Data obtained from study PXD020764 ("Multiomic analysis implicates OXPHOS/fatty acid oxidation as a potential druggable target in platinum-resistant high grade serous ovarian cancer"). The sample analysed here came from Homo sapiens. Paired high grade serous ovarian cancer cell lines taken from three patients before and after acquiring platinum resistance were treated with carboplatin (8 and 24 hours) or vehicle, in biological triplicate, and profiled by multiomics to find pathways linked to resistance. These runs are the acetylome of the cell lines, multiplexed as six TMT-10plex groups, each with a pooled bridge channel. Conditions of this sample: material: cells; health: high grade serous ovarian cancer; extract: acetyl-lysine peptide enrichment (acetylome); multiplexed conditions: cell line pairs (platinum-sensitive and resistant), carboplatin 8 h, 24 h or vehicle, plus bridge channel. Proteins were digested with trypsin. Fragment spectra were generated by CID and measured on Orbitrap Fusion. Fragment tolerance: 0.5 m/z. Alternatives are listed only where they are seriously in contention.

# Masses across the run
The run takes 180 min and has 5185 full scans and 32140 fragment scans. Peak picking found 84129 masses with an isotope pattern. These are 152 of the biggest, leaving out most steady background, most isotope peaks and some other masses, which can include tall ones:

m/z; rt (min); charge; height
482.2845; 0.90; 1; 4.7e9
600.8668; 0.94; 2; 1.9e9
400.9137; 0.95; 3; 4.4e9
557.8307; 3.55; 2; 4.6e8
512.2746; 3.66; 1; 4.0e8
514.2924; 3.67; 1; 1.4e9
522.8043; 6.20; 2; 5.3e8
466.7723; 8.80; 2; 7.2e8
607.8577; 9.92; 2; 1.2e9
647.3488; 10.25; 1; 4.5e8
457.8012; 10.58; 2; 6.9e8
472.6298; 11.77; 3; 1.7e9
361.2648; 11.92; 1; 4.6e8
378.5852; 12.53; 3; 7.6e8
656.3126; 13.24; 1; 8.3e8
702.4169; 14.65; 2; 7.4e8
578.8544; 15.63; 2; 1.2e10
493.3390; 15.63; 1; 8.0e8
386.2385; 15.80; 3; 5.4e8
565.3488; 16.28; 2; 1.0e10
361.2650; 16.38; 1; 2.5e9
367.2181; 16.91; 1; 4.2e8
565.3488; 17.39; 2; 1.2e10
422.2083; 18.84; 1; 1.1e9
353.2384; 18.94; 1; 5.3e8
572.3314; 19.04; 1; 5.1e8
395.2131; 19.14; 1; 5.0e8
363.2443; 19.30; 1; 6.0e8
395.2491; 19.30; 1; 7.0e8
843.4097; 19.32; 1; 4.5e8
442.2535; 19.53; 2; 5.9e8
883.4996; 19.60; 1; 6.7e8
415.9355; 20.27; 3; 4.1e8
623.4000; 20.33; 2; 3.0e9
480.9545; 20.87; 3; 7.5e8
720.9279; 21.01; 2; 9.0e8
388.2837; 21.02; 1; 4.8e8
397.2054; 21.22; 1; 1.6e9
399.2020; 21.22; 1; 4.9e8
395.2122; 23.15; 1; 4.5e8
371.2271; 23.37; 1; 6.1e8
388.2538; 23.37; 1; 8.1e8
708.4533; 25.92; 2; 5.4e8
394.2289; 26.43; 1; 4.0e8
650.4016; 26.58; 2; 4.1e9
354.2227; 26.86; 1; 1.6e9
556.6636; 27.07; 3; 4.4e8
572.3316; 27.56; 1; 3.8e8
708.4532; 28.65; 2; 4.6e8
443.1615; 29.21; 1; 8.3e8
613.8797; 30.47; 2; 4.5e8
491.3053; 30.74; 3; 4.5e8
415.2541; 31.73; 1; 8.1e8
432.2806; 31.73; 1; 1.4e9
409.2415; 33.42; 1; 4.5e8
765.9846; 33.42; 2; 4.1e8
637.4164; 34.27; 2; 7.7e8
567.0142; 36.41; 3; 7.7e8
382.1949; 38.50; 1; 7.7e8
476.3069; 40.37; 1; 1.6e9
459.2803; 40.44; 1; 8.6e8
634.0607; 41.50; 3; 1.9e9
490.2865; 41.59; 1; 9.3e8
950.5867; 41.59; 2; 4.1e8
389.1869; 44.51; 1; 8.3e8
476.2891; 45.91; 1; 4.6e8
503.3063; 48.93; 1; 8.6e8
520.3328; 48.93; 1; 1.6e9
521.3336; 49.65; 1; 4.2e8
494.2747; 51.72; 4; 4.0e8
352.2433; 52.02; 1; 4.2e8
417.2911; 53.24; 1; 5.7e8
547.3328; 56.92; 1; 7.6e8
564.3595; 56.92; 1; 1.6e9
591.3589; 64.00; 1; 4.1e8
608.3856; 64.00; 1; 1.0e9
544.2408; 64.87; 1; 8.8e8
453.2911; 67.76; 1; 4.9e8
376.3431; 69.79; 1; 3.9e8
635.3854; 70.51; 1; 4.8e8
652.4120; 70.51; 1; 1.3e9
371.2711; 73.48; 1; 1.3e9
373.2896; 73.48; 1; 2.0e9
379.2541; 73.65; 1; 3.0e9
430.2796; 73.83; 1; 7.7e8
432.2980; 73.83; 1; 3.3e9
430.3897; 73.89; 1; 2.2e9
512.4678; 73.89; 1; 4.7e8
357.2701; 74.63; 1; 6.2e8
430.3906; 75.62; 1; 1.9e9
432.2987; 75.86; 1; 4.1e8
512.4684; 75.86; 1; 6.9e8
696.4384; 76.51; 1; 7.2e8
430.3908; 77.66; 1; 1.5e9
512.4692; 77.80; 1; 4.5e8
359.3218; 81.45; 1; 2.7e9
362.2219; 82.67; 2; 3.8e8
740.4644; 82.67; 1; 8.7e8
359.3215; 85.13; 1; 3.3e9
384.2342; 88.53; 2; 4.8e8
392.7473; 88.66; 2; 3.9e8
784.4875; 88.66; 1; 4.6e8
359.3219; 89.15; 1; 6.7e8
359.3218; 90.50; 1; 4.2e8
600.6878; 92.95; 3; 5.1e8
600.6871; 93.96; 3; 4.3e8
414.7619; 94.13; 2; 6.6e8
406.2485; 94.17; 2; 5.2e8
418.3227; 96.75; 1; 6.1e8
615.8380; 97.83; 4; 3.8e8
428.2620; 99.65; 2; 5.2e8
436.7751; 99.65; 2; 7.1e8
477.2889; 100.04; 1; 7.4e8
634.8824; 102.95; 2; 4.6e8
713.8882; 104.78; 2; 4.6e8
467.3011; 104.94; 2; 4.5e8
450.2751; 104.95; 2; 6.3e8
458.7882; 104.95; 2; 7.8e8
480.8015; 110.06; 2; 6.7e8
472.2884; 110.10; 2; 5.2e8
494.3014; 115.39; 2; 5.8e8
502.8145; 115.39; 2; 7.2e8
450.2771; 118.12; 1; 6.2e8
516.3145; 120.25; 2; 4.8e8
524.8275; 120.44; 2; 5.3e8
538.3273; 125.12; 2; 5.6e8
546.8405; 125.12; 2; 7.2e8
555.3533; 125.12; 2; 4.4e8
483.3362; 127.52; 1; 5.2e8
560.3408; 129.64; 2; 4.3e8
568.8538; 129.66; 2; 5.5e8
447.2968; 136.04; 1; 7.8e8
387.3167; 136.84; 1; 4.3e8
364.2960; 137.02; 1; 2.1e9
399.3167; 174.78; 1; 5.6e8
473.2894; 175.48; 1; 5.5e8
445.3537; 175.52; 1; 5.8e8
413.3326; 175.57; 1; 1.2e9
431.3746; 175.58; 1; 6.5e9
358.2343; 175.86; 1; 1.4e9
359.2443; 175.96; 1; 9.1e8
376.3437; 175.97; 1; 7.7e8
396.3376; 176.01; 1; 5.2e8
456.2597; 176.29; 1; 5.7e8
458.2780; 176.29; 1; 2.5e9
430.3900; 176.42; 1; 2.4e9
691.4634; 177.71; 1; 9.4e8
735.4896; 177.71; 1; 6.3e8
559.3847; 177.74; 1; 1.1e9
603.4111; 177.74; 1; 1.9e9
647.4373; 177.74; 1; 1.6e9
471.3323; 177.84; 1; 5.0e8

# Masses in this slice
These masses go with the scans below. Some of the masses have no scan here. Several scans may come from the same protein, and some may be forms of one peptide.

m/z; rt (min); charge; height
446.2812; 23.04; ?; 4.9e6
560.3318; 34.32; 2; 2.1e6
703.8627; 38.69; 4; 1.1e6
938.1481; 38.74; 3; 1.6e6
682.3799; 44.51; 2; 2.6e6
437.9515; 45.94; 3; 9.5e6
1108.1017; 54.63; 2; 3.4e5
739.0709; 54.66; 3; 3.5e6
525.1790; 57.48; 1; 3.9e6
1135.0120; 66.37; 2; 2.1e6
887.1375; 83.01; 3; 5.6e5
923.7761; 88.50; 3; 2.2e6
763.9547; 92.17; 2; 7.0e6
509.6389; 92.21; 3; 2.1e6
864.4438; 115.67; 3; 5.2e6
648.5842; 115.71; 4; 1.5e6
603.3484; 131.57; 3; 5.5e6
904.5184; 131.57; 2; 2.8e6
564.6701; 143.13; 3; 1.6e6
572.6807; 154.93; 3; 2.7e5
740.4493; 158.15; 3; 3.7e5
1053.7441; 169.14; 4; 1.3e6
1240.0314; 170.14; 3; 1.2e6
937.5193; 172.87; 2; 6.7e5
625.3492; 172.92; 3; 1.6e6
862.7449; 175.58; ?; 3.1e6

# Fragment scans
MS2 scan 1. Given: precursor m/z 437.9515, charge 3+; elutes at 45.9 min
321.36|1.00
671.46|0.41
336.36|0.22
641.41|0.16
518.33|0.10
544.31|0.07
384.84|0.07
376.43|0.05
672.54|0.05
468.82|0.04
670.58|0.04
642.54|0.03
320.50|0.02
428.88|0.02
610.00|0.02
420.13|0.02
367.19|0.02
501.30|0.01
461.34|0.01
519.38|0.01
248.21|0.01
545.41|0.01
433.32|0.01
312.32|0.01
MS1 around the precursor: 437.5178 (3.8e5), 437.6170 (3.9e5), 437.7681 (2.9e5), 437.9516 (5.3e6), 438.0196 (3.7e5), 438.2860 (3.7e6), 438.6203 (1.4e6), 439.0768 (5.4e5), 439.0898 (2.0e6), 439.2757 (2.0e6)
Peak assignments: 321.36 [y(4)²⁺] | 671.46 [b(4)] | 336.36 [b(4)²⁺] | 641.41 [y(4)] | 544.31 [y(3)] | 384.84 [b(5)²⁺] | 672.54 [b(4) M+1] | 468.82 [b(7)²⁺] | 642.54 [y(4) M+1] | 545.41 [y(3) M+1]
ID: (tmt)-LLSQPPAK(tmt) [0.90]

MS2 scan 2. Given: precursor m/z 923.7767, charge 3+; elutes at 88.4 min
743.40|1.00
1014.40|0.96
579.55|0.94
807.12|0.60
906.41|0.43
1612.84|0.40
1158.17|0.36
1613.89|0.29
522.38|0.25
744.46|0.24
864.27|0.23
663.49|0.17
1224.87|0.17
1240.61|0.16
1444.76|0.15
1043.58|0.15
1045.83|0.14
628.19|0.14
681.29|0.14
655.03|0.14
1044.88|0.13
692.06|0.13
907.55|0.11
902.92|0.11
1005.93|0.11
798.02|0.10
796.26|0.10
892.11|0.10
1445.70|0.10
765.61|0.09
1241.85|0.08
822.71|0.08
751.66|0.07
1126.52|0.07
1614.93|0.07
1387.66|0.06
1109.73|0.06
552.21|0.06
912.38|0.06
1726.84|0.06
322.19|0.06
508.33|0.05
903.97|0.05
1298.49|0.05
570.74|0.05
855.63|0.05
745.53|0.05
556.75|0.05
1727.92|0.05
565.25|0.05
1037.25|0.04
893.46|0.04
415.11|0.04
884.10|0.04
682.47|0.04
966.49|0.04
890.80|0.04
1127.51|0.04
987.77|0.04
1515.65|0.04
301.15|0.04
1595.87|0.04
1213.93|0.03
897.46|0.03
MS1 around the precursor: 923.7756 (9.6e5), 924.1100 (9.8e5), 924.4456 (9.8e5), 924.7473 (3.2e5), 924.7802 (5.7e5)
Peak assignments: 743.40 [b(5)] | 1014.40 [y(16)²⁺] | 579.55 [b(8)²⁺] | 807.12 [y(13)²⁺] | 906.41 [b(6)] | 1612.84 [y(13)] | 1613.89 [y(13) M+1] | 522.38 [b(7)²⁺] | 744.46 [b(5) M+1] | 864.27 [y(14)²⁺] | 663.49 [b(10)²⁺] | 1224.87 [b(19)²⁺] | 1240.61 [y(9)] | 1444.76 [y(11)] | 1043.58 [b(7)] | 628.19 [b(9)²⁺ or b(4)] | 681.29 [y(5)] | 1044.88 [b(16)²⁺] | 692.06 [b(11)²⁺] | 907.55 [b(6) M+1] | 902.92 [b(14)²⁺] | 798.02 [y(13)-H2O²⁺] | 796.26 [y(6)] | 1445.70 [y(11) M+1] | 765.61 [b(12)²⁺] | 822.71 [b(13)²⁺] | 1126.52 [y(8)] | 1387.66 [y(10)] | 1109.73 [b(17)²⁺] | 552.21 [y(4)] | 1726.84 [y(14)] | 322.19 [y(2)] | 1727.92 [y(14) M+1] | 893.46 [b(14)-H2O²⁺] | 682.47 [y(5) M+1] | 966.49 [y(7)] | 1127.51 [y(8) M+1] | 987.77 [b(15)²⁺] | 1515.65 [y(12)] | 1213.93 [y(20)²⁺]
ID: (tmt)-LTALDYHNPAGFNC(cam)K(ac)DETEFR [0.99]

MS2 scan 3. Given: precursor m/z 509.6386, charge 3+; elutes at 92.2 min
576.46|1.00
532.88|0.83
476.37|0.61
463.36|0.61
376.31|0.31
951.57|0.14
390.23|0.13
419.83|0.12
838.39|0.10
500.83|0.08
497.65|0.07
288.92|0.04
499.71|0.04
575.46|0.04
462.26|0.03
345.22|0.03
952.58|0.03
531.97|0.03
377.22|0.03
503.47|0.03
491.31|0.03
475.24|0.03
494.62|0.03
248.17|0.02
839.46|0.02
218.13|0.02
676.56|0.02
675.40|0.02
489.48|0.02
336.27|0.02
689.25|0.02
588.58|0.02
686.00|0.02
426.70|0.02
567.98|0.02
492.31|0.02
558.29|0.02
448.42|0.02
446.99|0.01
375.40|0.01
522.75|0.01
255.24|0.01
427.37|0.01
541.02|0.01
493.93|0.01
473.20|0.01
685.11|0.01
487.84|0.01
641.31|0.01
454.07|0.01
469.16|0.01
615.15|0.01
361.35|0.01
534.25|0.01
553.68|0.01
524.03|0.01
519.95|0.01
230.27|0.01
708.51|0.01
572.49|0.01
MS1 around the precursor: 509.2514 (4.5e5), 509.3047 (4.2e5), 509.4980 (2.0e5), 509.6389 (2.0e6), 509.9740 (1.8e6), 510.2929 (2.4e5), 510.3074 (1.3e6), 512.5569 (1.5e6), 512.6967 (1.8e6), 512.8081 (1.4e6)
Peak assignments: 576.46 [y(3)] | 532.88 [b(8)²⁺] | 476.37 [b(7)²⁺] | 463.36 [y(2)] | 376.31 [y(1)] | 951.57 [b(7)] | 419.83 [b(6)²⁺] | 838.39 [b(6)] | 288.92 [y(3)²⁺] | 345.22 [y(4)²⁺] | 952.58 [b(7) M+1] | 377.22 [y(1) M+1] | 839.46 [b(6) M+1] | 675.40 [b(5)]
ID: (tmt)-ASVGMYLISK(tmt) [0.99]

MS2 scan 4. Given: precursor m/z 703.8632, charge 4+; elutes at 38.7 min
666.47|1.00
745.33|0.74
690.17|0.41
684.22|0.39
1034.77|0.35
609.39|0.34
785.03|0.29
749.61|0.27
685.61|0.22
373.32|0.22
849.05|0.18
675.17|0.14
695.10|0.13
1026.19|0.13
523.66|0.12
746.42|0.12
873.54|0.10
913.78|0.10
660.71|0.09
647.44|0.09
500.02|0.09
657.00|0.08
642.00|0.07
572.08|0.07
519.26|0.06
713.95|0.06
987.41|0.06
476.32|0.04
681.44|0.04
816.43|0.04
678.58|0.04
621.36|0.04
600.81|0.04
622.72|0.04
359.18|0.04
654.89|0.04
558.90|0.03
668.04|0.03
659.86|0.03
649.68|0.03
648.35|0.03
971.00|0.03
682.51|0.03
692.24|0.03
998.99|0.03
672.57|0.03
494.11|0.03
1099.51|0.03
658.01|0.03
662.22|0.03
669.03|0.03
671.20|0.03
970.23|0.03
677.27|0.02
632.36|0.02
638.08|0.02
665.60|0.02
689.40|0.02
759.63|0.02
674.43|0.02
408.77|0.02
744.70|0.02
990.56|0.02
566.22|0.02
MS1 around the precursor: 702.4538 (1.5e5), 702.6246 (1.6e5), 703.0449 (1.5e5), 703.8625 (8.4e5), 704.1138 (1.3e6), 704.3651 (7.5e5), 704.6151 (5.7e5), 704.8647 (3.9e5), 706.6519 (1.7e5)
Peak assignments: 666.47 [b(15)³⁺ or b(2)-H2O] | 745.33 [y(6)] | 690.17 [b(16)³⁺] | 684.22 [b(2) or b(16)-H2O³⁺] | 1034.77 [b(16)²⁺] | 609.39 [b(13)³⁺] | 785.03 [b(11)²⁺] | 749.61 [b(10)²⁺] | 685.61 [b(8)²⁺] | 373.32 [y(6)²⁺] | 849.05 [b(12)²⁺] | 523.66 [b(11)³⁺] | 746.42 [y(6) M+1] | 873.54 [y(8)] | 913.78 [b(13)²⁺] | 647.44 [b(14)³⁺] | 519.26 [y(4)] | 987.41 [y(9)] | 816.43 [y(7)] | 359.18 [y(3)] | 1099.51 [y(10)-NH3]
ID: (tmt)-K(tmt)PEESLGK(ac)GAAQENGAPEC(cam)SPR [0.99]

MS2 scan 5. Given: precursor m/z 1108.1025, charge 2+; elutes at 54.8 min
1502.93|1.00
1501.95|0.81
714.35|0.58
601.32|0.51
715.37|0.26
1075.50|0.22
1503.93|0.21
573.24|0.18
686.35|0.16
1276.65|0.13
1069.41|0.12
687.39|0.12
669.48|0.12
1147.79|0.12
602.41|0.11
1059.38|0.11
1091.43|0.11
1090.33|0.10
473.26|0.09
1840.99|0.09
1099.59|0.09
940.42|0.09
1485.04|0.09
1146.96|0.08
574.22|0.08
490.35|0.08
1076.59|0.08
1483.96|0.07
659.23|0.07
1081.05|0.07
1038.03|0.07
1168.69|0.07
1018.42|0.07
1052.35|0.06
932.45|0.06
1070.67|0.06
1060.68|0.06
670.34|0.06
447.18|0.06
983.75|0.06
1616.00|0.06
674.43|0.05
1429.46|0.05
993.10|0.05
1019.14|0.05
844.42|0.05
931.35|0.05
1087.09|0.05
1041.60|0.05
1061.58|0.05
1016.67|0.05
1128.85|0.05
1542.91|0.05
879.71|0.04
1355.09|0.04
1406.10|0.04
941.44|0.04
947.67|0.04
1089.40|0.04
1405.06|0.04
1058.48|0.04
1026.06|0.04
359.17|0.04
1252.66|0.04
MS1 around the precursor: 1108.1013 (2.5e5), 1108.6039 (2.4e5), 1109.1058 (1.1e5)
Peak assignments: 1501.95 [y(13)] | 714.35 [b(4)] | 601.32 [b(3)] | 715.37 [b(4) M+1] | 1075.50 [y(9)] | 573.24 [a(3)] | 686.35 [a(4)] | 1069.41 [b(7)] | 602.41 [b(3) M+1] | 473.26 [b(2)] | 940.42 [b(6)] | 1076.59 [y(9) M+1] | 1483.96 [y(13)-H2O] | 1018.42 [y(8)] | 1052.35 [b(7)-NH3] | 447.18 [y(2)] | 674.43 [y(4)] | 844.42 [y(6)] | 1041.60 [a(7)] | 941.44 [b(6) M+1] | 1058.48 [y(9)-NH3]
ID: (tmt)-ENQIPEEAGSSGLGK(ac)AK(tmt) [0.99]

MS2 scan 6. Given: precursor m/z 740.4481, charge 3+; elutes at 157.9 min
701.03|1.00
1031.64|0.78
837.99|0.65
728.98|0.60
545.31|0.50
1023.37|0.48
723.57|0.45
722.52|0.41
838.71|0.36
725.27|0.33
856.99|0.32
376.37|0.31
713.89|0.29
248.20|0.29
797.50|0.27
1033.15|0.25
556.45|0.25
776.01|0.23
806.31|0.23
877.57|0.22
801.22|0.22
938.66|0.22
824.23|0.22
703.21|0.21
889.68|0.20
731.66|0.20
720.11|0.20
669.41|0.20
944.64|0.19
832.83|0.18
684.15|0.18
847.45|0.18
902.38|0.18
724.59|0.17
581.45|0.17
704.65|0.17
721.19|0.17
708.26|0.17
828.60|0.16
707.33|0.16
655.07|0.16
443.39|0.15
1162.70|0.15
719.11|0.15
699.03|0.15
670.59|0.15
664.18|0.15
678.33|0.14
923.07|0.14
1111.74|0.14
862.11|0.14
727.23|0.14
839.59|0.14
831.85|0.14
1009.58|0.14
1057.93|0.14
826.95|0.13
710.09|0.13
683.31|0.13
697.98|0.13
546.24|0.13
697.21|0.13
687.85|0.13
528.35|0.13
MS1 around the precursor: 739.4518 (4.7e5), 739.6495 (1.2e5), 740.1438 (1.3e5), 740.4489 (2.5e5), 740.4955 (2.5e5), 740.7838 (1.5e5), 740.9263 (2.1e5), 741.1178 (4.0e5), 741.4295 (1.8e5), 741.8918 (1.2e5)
Peak assignments: 837.99 [b(10)²⁺] | 545.31 [y(5)] | 1023.37 [b(14)²⁺] | 797.50 [b(5)] | 556.45 [b(3)] | 776.01 [y(11)²⁺] | 938.66 [y(14)²⁺] | 669.41 [b(4)] | 944.64 [b(6)] | 832.83 [y(12)²⁺] | 902.38 [y(6)] | 443.39 [b(2)] | 1162.70 [y(8)] | 546.24 [y(5) M+1] | 528.35 [a(3) or y(5)-NH3]
ID: (tmt)-NVLLQFIFLK(tmt)PGSER [0.99]

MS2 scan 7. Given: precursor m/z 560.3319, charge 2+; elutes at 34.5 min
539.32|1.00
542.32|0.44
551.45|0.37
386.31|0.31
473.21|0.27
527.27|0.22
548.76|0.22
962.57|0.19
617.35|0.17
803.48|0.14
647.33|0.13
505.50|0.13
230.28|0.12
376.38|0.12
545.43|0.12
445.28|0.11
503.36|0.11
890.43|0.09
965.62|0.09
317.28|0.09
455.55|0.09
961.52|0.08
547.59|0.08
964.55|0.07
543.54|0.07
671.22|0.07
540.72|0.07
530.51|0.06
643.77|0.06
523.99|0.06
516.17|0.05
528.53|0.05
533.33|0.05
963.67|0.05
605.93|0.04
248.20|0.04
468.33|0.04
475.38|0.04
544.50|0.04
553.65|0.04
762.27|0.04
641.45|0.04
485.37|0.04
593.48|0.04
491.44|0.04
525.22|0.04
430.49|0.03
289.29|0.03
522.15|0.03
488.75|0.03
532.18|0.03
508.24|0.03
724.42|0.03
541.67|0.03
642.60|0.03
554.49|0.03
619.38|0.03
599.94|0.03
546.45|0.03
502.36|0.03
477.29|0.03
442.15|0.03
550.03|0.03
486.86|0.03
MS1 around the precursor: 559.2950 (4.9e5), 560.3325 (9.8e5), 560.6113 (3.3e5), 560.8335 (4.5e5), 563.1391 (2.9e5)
Peak assignments: none made
ID: none found

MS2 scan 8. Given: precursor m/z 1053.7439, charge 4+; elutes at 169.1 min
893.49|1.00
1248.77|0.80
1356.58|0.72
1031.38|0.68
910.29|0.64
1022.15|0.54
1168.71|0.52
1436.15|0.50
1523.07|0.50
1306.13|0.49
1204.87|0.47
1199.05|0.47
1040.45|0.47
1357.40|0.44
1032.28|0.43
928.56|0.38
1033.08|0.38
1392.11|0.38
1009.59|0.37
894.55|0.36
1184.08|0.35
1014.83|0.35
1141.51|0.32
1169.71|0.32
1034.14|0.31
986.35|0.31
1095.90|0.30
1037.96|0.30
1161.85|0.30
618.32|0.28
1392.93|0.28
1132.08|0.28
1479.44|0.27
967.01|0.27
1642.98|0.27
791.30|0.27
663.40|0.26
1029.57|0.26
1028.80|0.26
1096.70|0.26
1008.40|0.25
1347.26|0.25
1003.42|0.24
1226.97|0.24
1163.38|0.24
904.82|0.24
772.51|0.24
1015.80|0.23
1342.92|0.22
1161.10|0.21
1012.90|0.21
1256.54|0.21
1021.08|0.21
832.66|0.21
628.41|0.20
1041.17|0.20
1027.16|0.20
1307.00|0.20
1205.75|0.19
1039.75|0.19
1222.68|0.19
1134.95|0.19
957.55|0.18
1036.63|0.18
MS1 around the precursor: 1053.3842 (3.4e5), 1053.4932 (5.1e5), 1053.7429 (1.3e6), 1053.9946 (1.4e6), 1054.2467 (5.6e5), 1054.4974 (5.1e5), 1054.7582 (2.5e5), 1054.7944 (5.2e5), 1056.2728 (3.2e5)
Peak assignments: 893.49 [b(6)] | 1248.77 [y(19)²⁺] | 1356.58 [y(21)²⁺] | 1168.71 [b(8)] | 1436.15 [y(23)²⁺] | 1523.07 [y(25)²⁺] | 1306.13 [y(20)²⁺] | 1204.87 [y(18)²⁺] | 1199.05 [y(30)³⁺] | 1040.45 [b(7)] | 928.56 [y(6)] | 1392.11 [y(22)²⁺] | 894.55 [b(6) M+1] | 1184.08 [b(29)³⁺] | 1141.51 [b(28)³⁺] | 1169.71 [b(8) M+1] | 1095.90 [y(16)²⁺] | 1161.85 [y(17)²⁺] | 618.32 [b(3)] | 1479.44 [y(24)²⁺] | 967.01 [y(14)²⁺] | 1642.98 [b(27)²⁺] | 791.30 [y(5)] | 663.40 [y(4)] | 1226.97 [b(30)³⁺] | 904.82 [y(21)³⁺] | 772.51 [y(11)²⁺] | 957.55 [y(23)³⁺]
ID: (tmt)-SWDFGAFQSSSATDSSMEEIFQ(deam)HLMAYHQEASK(tmt) [0.65]; (tmt)-SWDFGAFQSSSATDSSMEEIFQHLMAYHQEASK(tmt) at M+1 [0.20]
The 1 Da shift has two readings: isotope or deamidation.

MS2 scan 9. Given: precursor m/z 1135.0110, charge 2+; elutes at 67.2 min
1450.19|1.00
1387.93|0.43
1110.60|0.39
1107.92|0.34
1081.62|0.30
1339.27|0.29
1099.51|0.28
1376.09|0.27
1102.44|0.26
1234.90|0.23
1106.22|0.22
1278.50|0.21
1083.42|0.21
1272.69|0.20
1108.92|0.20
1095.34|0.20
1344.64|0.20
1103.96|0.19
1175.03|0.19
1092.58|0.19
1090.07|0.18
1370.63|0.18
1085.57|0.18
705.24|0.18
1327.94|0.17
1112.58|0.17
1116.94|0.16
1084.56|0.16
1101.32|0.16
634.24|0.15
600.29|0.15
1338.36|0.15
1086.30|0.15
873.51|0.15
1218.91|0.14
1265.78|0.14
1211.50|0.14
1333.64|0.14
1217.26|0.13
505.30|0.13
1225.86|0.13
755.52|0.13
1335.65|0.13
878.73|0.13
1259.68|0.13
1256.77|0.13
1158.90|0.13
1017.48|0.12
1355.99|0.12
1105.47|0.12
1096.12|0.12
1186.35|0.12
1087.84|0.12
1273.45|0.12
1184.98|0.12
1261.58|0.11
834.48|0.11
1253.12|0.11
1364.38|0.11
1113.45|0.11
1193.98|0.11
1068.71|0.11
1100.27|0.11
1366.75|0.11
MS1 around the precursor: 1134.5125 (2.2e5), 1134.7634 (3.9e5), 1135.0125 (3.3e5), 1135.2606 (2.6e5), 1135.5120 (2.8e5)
Peak assignments: none made
ID: no reliable match

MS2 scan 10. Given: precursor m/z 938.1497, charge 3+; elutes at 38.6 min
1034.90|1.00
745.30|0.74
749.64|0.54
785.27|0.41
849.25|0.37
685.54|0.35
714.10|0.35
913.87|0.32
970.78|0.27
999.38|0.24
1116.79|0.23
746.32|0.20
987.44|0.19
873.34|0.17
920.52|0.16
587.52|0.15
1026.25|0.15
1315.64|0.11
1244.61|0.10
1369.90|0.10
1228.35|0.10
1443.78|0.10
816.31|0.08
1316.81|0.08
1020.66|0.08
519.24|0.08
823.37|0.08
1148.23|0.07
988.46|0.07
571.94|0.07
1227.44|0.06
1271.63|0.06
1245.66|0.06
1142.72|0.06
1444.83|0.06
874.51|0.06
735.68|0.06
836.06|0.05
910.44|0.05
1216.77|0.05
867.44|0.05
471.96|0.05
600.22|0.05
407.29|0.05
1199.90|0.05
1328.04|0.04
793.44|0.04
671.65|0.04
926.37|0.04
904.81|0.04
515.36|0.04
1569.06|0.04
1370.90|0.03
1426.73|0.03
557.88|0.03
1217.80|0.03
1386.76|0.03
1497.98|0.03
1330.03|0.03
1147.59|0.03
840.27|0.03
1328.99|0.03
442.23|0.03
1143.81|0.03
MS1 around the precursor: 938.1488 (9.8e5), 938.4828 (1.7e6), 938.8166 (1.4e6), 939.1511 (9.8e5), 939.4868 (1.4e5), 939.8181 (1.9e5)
Same neutral mass as scan 4, at another charge and at about the same time. Shared peaks include that scan's b(12)²⁺, b(13)²⁺, b(16)²⁺, y(4), y(6), y(7), y(8) and y(9).
Peak assignments: 1034.90 [b(16)²⁺] | 745.30 [y(6)] | 749.64 [b(10)²⁺] | 785.27 [b(11)²⁺] | 849.25 [b(12)²⁺] | 685.54 [b(8)²⁺] | 714.10 [b(9)²⁺] | 913.87 [b(13)²⁺] | 970.78 [b(14)²⁺] | 999.38 [b(15)²⁺] | 1116.79 [y(10)] | 746.32 [y(6) M+1] | 987.44 [y(9)] | 873.34 [y(8)] | 587.52 [b(1)] | 1315.64 [y(12)] | 1244.61 [y(11)] | 1369.90 [b(8)] | 1443.78 [y(14)] | 816.31 [y(7)] | 1316.81 [y(12) M+1] | 519.24 [y(4)] | 988.46 [y(9) M+1] | 571.94 [b(6)²⁺] | 1245.66 [y(11) M+1] | 1142.72 [b(6)] | 1444.83 [y(14) M+1] | 874.51 [y(8) M+1] | 836.06 [y(16)²⁺] | 471.96 [b(4)²⁺] | 407.29 [b(3)²⁺] | 1199.90 [b(7)] | 515.36 [b(5)²⁺] | 1569.06 [b(11)] | 1370.90 [b(8) M+1] | 1386.76 [y(13)] | 1497.98 [b(10)] | 1147.59 [b(18)²⁺] | 1143.81 [b(6) M+1]
ID: (tmt)-K(tmt)PEESLGK(ac)GAAQENGAPEC(cam)SPR [0.99]

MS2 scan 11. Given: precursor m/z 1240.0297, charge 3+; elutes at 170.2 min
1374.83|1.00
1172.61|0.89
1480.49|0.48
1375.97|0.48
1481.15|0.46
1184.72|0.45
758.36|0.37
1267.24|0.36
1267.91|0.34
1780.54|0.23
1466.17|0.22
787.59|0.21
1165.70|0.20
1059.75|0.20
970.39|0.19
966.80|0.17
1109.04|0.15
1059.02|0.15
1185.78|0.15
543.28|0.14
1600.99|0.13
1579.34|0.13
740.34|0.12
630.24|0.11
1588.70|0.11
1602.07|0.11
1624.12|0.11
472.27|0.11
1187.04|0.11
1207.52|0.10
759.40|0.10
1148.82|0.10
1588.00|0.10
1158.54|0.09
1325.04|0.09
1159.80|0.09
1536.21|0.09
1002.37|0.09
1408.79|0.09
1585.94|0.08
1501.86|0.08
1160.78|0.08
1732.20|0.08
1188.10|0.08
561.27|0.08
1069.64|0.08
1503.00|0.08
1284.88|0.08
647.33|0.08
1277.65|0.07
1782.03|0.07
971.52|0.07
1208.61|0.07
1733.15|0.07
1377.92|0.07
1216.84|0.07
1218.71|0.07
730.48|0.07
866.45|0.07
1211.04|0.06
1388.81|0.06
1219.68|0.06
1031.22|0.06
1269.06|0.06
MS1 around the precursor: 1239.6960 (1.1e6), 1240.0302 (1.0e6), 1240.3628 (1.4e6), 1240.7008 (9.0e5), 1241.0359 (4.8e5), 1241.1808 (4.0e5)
Peak assignments: none made
ID: unassigned

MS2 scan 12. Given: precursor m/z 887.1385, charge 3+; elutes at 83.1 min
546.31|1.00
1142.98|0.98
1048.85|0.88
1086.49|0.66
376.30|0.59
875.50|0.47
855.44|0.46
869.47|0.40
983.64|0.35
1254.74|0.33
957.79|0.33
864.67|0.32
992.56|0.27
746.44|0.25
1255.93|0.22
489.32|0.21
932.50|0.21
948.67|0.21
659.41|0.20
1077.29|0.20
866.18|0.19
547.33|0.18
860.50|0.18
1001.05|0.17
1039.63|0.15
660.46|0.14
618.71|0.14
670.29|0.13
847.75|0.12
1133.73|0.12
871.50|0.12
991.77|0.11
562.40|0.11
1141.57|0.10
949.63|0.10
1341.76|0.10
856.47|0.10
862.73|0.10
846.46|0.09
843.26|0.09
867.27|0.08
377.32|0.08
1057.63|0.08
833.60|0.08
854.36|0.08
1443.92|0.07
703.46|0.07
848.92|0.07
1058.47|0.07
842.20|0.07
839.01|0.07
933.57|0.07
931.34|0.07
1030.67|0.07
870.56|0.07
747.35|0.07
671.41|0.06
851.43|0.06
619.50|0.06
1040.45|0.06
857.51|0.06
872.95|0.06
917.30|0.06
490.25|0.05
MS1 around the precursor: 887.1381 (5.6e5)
Peak assignments: 546.31 [y(3)] | 1142.98 [b(21)²⁺] | 1086.49 [b(20)²⁺] | 376.30 [y(1)] | 875.50 [y(6)] | 855.44 [b(6)] | 983.64 [b(8)] | 1254.74 [b(11)] | 957.79 [b(17)²⁺] | 864.67 [b(15)²⁺] | 746.44 [y(5)] | 1255.93 [b(11) M+1] | 489.32 [y(2)] | 932.50 [y(7)] | 659.41 [y(4)] | 1077.29 [y(19)²⁺ or b(20)-H2O²⁺] | 547.33 [y(3) M+1] | 1001.05 [b(18)²⁺] | 618.71 [b(11)-H2O²⁺] | 670.29 [b(4)] | 1133.73 [b(21)-H2O²⁺] | 1141.57 [b(10)] | 1341.76 [b(12)] | 856.47 [b(6) M+1] | 377.32 [y(1) M+1] | 1057.63 [b(19)²⁺] | 703.46 [y(11)²⁺] | 839.01 [y(14)²⁺] | 933.57 [y(7) M+1] | 747.35 [y(5) M+1] | 490.25 [y(2) M+1]
ID: (tmt)-GYGYGQGAGTLSTDK(ac)GESLGIK(tmt) [0.99]

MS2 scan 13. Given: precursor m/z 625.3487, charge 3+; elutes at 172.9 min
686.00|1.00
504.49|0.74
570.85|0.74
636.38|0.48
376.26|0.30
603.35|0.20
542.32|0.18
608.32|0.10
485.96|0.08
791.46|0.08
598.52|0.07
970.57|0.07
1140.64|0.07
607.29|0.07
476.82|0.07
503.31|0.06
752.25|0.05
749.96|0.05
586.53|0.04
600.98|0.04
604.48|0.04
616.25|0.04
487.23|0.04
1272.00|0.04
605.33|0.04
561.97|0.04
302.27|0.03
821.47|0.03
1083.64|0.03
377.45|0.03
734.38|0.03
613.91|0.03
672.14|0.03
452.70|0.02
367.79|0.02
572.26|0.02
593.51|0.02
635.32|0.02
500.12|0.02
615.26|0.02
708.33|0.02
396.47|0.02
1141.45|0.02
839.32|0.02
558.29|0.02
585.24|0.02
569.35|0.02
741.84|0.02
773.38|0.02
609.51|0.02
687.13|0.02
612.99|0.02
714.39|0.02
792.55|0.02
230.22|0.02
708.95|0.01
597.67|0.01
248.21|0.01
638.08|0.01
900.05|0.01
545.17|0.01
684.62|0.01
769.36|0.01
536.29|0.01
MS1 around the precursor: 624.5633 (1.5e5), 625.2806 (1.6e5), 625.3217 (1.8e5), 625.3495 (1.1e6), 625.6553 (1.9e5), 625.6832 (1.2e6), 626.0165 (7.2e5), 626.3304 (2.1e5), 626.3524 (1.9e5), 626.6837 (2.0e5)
Peak assignments: 686.00 [b(10)²⁺] | 504.49 [y(2)] | 570.85 [b(8)²⁺] | 636.38 [b(9)²⁺] | 376.26 [y(1)] | 603.35 [y(3)] | 542.32 [b(7)²⁺] | 485.96 [b(6)²⁺] | 791.46 [y(5)] | 970.57 [b(6)] | 1140.64 [b(8)] | 476.82 [b(6)-H2O²⁺] | 749.96 [b(11)²⁺] | 604.48 [y(3) M+1] | 487.23 [y(2)-NH3] | 302.27 [y(3)²⁺] | 821.47 [b(5)-H2O] | 1083.64 [b(7)] | 377.45 [y(1) M+1] | 452.70 [y(6)²⁺] | 367.79 [y(4)²⁺] | 635.32 [y(9)²⁺] | 396.47 [y(5)²⁺] | 1141.45 [b(8) M+1] | 792.55 [y(5) M+1]
ID: (tmt)-DFIFSMLGMVQK(tmt) [0.99]

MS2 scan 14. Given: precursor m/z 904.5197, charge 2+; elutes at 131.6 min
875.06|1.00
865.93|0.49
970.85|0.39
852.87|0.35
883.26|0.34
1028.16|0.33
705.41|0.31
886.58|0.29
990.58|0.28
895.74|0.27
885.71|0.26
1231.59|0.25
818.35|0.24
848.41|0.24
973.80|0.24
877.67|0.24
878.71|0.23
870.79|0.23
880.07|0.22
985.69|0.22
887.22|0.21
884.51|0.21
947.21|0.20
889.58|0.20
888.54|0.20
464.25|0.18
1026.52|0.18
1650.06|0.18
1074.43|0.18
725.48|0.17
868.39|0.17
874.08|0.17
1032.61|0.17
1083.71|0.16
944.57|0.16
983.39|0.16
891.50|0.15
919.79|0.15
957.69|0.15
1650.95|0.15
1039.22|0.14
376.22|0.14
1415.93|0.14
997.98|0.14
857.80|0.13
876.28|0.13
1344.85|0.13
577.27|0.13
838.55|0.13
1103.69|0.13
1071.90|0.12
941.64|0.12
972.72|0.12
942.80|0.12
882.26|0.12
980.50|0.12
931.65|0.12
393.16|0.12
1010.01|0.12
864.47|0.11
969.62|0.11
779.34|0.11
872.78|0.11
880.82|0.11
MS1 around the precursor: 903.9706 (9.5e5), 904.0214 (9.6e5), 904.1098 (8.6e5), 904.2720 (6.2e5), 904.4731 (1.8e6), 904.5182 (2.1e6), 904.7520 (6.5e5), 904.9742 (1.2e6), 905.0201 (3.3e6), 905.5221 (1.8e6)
Peak assignments: 705.41 [y(6) or b(4)] | 990.58 [y(9)] | 895.74 [p-H2O²⁺] | 1231.59 [y(11)] | 818.35 [b(5)] | 877.67 [y(8)] | 464.25 [b(2)] | 1032.61 [b(7)] | 1415.93 [y(13)] | 1344.85 [y(12)] | 577.27 [b(3)] | 1103.69 [y(10) or b(8)] | 931.65 [b(6)] | 393.16 [b(1)]
ID: (tmt)-YAIQLITAASLVC(cam)R [0.99]

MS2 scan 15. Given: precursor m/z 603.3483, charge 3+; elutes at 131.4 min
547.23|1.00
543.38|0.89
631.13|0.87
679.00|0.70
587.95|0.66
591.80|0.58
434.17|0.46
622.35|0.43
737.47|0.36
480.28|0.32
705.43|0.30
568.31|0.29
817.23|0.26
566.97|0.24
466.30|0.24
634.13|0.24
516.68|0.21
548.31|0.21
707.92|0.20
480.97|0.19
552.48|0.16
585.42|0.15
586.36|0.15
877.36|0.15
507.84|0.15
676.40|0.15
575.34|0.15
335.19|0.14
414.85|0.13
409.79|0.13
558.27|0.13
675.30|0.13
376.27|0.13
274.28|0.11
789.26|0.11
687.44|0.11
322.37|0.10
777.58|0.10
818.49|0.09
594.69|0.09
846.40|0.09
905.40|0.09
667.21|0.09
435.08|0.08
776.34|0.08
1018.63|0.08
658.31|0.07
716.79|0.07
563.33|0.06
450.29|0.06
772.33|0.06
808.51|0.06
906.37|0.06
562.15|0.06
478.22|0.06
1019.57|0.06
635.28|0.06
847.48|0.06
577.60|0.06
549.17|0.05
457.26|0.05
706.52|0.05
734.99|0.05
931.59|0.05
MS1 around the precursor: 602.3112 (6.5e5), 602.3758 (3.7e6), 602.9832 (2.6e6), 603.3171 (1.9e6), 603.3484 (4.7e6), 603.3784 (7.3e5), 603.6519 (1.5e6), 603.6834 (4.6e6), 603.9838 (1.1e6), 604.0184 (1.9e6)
The same neutral mass as scan 14, at another charge and at about the same time. Shared peaks include that scan's b(5), b(6) and y(8).
Peak assignments: 547.23 [y(4)] | 543.38 [b(8)-H2O²⁺ or y(10)-H2O²⁺] | 631.13 [b(10)²⁺] | 679.00 [b(11)-H2O²⁺] | 587.95 [b(9)²⁺] | 434.17 [y(3)] | 622.35 [b(10)-H2O²⁺] | 737.47 [b(12)²⁺] | 705.43 [b(4) or y(6)] | 634.13 [y(5)] | 516.68 [b(7)²⁺] | 548.31 [y(4) M+1] | 552.48 [y(10)²⁺ or b(8)²⁺] | 877.36 [y(8)] | 507.84 [b(7)-H2O²⁺] | 335.19 [y(2)] | 274.28 [y(4)²⁺] | 687.44 [b(4)-H2O or y(6)-H2O] | 818.49 [b(5)] | 435.08 [y(3) M+1] | 776.34 [y(7)] | 808.51 [b(13)-H2O²⁺] | 635.28 [y(5) M+1] | 931.59 [b(6)]
ID: (tmt)-YAIQLITAASLVC(cam)R [0.99]

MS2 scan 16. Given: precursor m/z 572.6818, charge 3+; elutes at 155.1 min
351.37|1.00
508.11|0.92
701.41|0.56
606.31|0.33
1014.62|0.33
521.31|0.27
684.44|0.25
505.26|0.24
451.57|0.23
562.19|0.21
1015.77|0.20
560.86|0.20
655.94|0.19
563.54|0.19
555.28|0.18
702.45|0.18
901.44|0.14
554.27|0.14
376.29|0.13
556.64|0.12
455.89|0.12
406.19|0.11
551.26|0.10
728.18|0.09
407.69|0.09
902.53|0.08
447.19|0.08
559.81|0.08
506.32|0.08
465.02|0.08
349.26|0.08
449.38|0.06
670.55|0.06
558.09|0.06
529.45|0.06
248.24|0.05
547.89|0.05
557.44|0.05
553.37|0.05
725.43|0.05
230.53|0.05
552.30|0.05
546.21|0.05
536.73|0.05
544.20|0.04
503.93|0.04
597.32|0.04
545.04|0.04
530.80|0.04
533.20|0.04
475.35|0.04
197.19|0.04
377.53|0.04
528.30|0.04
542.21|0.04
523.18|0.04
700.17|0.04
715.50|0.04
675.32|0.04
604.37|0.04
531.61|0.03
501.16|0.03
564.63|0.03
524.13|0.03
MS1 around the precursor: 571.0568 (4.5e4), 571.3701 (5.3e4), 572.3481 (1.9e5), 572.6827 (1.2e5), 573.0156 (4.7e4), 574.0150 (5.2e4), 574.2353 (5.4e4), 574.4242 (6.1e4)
Peak assignments: 606.31 [b(10)²⁺] | 521.31 [b(8)²⁺] | 684.44 [b(12)²⁺] | 505.26 [y(5)] | 451.57 [y(9)²⁺] | 562.19 [y(6)] | 655.94 [b(11)²⁺] | 901.44 [y(9)] | 455.89 [b(7)-H2O²⁺] | 406.19 [y(4)] | 551.26 [y(11)²⁺] | 728.18 [b(13)²⁺ or b(5)] | 902.53 [y(9) M+1] | 506.32 [y(5) M+1] | 349.26 [y(3)] | 544.20 [y(6)-H2O] | 675.32 [y(7)]
ID: (tmt)-NGTIISIILGVGSSR [0.90]; (tmt)-SVLWWLPVEK(tmt) at M+1 [0.05]
More than one sequence is compatible with the scan.

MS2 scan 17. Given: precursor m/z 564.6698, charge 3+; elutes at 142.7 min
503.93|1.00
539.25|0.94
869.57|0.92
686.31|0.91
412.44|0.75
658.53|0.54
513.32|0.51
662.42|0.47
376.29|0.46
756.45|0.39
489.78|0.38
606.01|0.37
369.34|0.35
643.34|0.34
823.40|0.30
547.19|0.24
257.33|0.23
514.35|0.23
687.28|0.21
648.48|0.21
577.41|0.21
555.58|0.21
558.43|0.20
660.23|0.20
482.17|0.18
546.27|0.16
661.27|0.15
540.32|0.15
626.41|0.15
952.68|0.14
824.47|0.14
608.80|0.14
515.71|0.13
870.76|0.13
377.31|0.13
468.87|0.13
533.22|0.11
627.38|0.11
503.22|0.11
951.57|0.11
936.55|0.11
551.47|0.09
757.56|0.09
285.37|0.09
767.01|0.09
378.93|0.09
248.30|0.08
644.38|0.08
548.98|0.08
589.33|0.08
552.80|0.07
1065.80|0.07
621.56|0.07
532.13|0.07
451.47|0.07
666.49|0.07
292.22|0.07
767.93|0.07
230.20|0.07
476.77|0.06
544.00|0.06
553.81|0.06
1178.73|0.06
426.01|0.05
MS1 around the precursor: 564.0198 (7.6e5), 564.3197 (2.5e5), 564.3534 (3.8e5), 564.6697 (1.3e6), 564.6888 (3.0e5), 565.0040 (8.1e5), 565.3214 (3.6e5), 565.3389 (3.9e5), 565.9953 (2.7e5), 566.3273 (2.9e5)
Peak assignments: 503.93 [b(6)²⁺] | 539.25 [y(5)] | 869.57 [b(5)] | 686.31 [y(6)] | 412.44 [y(7)²⁺] | 662.42 [b(9)²⁺] | 756.45 [b(4)] | 606.01 [b(8)²⁺] | 369.34 [y(3)] | 643.34 [b(3)] | 823.40 [y(7)] | 687.28 [y(6) M+1] | 577.41 [b(7)²⁺] | 482.17 [y(4)] | 540.32 [y(5) M+1] | 824.47 [y(7) M+1] | 870.76 [b(5) M+1] | 468.87 [y(8)²⁺] | 936.55 [y(8)] | 757.56 [b(4) M+1] | 644.38 [b(3) M+1] | 666.49 [y(11)-H2O²⁺]
ID: (tmt)-LNWILHFGLPPR [0.99]

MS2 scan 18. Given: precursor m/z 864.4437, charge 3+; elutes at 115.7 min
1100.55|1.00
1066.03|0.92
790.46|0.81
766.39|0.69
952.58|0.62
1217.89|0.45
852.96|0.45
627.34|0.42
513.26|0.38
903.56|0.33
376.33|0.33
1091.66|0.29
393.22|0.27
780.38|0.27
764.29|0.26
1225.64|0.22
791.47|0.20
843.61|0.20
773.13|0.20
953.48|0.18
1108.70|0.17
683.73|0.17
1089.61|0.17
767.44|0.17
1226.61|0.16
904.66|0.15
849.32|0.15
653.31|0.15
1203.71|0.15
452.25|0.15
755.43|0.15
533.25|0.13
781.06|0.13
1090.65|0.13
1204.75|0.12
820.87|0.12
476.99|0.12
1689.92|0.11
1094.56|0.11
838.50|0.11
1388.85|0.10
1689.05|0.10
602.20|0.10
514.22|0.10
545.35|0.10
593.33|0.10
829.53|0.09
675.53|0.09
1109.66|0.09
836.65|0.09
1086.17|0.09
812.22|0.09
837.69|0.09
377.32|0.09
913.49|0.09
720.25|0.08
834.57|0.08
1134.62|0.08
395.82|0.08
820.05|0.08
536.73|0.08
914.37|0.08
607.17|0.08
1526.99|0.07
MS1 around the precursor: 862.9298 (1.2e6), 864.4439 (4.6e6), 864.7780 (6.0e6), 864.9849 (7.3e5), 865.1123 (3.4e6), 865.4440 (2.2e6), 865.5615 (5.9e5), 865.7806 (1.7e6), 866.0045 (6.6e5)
Peak assignments: 790.46 [y(4)] | 766.39 [b(4)] | 952.58 [b(5)] | 627.34 [y(3)] | 513.26 [y(2)] | 903.56 [y(5)] | 376.33 [y(1)] | 393.22 [b(1)] | 780.38 [b(10)²⁺] | 764.29 [y(10)²⁺] | 1225.64 [b(7)] | 791.47 [y(4) M+1] | 953.48 [b(5) M+1] | 1108.70 [b(15)²⁺] | 683.73 [y(9)²⁺] | 1089.61 [y(7)] | 767.44 [b(4) M+1] | 1226.61 [b(7) M+1] | 904.66 [y(5) M+1] | 653.31 [b(3)] | 1203.71 [y(8)] | 452.25 [y(5)²⁺] | 1090.65 [y(7) M+1] | 1204.75 [y(8) M+1] | 820.87 [y(11)²⁺] | 476.99 [b(5)²⁺] | 1388.85 [b(8)] | 602.20 [y(8)²⁺] | 514.22 [y(2) M+1] | 545.35 [y(7)²⁺] | 593.33 [y(8)-H2O²⁺] | 377.32 [y(1) M+1] | 913.49 [y(12)²⁺] | 395.82 [y(4)²⁺]
ID: (tmt)-YPYLWLC(cam)YNGEIYNHK(tmt) [0.99]

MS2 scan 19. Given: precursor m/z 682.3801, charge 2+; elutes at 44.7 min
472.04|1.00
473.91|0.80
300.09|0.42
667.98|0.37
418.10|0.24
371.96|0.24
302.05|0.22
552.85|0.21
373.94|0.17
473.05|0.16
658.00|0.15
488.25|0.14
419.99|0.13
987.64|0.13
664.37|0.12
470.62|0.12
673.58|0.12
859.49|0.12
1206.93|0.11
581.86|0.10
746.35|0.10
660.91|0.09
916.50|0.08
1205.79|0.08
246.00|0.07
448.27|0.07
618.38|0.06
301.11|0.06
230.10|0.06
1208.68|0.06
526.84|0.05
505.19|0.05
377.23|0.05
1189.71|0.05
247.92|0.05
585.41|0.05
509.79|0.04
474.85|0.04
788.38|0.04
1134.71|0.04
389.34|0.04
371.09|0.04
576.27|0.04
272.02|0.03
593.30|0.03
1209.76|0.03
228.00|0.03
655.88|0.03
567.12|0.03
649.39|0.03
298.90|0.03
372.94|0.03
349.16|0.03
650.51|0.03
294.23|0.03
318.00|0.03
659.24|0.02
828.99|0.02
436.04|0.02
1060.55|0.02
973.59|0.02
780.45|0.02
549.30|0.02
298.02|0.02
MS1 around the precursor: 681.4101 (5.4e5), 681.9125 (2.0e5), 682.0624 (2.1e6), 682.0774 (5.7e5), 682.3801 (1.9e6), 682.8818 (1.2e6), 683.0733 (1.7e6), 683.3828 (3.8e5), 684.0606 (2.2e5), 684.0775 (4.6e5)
Peak assignments: 488.25 [y(5)-NH3] | 987.64 [y(9)] | 673.58 [p-H2O²⁺] | 859.49 [b(5)] | 746.35 [b(4)] | 916.50 [y(8) or b(6)] | 618.38 [y(6)] | 505.19 [y(5)] | 377.23 [b(1)] | 1189.71 [b(9)] | 788.38 [y(7)] | 576.27 [b(3)] | 349.16 [a(1)] | 1060.55 [b(8)] | 973.59 [b(7)]
ID: (tmt)-FAQK(ac)IGGSER [0.99]

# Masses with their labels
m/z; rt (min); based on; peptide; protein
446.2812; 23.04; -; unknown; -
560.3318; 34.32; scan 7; unknown; -
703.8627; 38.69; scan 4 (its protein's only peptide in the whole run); (tmt)-K(tmt)PEESLGK(ac)GAAQENGAPEC(cam)SPR; JADE1 (rests on one peptide)
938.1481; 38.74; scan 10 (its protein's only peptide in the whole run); (tmt)-K(tmt)PEESLGK(ac)GAAQENGAPEC(cam)SPR; JADE1 (rests on one peptide)
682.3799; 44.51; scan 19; (tmt)-FAQK(ac)IGGSER; CSRP1
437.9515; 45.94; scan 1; (tmt)-LLSQPPAK(tmt); NSD1
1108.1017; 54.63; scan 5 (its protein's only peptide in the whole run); (tmt)-ENQIPEEAGSSGLGK(ac)AK(tmt); PCLAF (rests on one peptide)
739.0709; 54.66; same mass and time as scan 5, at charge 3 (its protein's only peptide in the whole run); (tmt)-ENQIPEEAGSSGLGK(ac)AK(tmt); PCLAF (rests on one peptide)
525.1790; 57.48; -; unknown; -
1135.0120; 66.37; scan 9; unknown; -
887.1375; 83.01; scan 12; (tmt)-GYGYGQGAGTLSTDK(ac)GESLGIK(tmt); CSRP1
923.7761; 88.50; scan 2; (tmt)-LTALDYHNPAGFNC(cam)K(ac)DETEFR; RTRAF
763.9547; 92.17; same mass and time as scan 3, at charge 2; (tmt)-ASVGMYLISK(tmt); ASNS
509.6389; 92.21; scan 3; (tmt)-ASVGMYLISK(tmt); ASNS
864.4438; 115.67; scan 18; (tmt)-YPYLWLC(cam)YNGEIYNHK(tmt); ASNS
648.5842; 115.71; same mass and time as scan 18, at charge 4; (tmt)-YPYLWLC(cam)YNGEIYNHK(tmt); ASNS
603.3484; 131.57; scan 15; (tmt)-YAIQLITAASLVC(cam)R; RUVBL2
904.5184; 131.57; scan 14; (tmt)-YAIQLITAASLVC(cam)R; RUVBL2
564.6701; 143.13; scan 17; (tmt)-LNWILHFGLPPR; HACL1
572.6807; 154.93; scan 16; (tmt)-NGTIISIILGVGSSR; MB21D2
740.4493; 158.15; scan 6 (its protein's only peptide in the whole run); (tmt)-NVLLQFIFLK(tmt)PGSER; RGPD1 (or a close relative) (rests on one peptide)
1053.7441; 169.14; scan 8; (tmt)-SWDFGAFQSSSATDSSMEEIFQ(deam)HLMAYHQEASK(tmt) (uncertain); MX1
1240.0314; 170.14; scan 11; unknown; -
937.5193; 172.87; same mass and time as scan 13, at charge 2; (tmt)-DFIFSMLGMVQK(tmt); MB21D2
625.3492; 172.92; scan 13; (tmt)-DFIFSMLGMVQK(tmt); MB21D2
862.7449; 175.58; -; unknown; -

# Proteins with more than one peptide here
- Scans 3 and 18: 2 peptides of Asparagine synthetase [glutamine-hydrolyzing] (ASNS, P08243). These scans cover residues 67-82 and 341-350 of its 561 residues.
- Scans 12 and 19: 2 peptides of Cysteine and glycine-rich protein 1 (CSRP1, P21291). These scans cover residues 70-91 and 109-118 of its 193 residues.
- Scans 13 and 16: 2 peptides of Nucleotidyltransferase MB21D2 (MB21D2, Q8IYB1). These scans cover residues 64-75 and 216-230 of its 491 residues.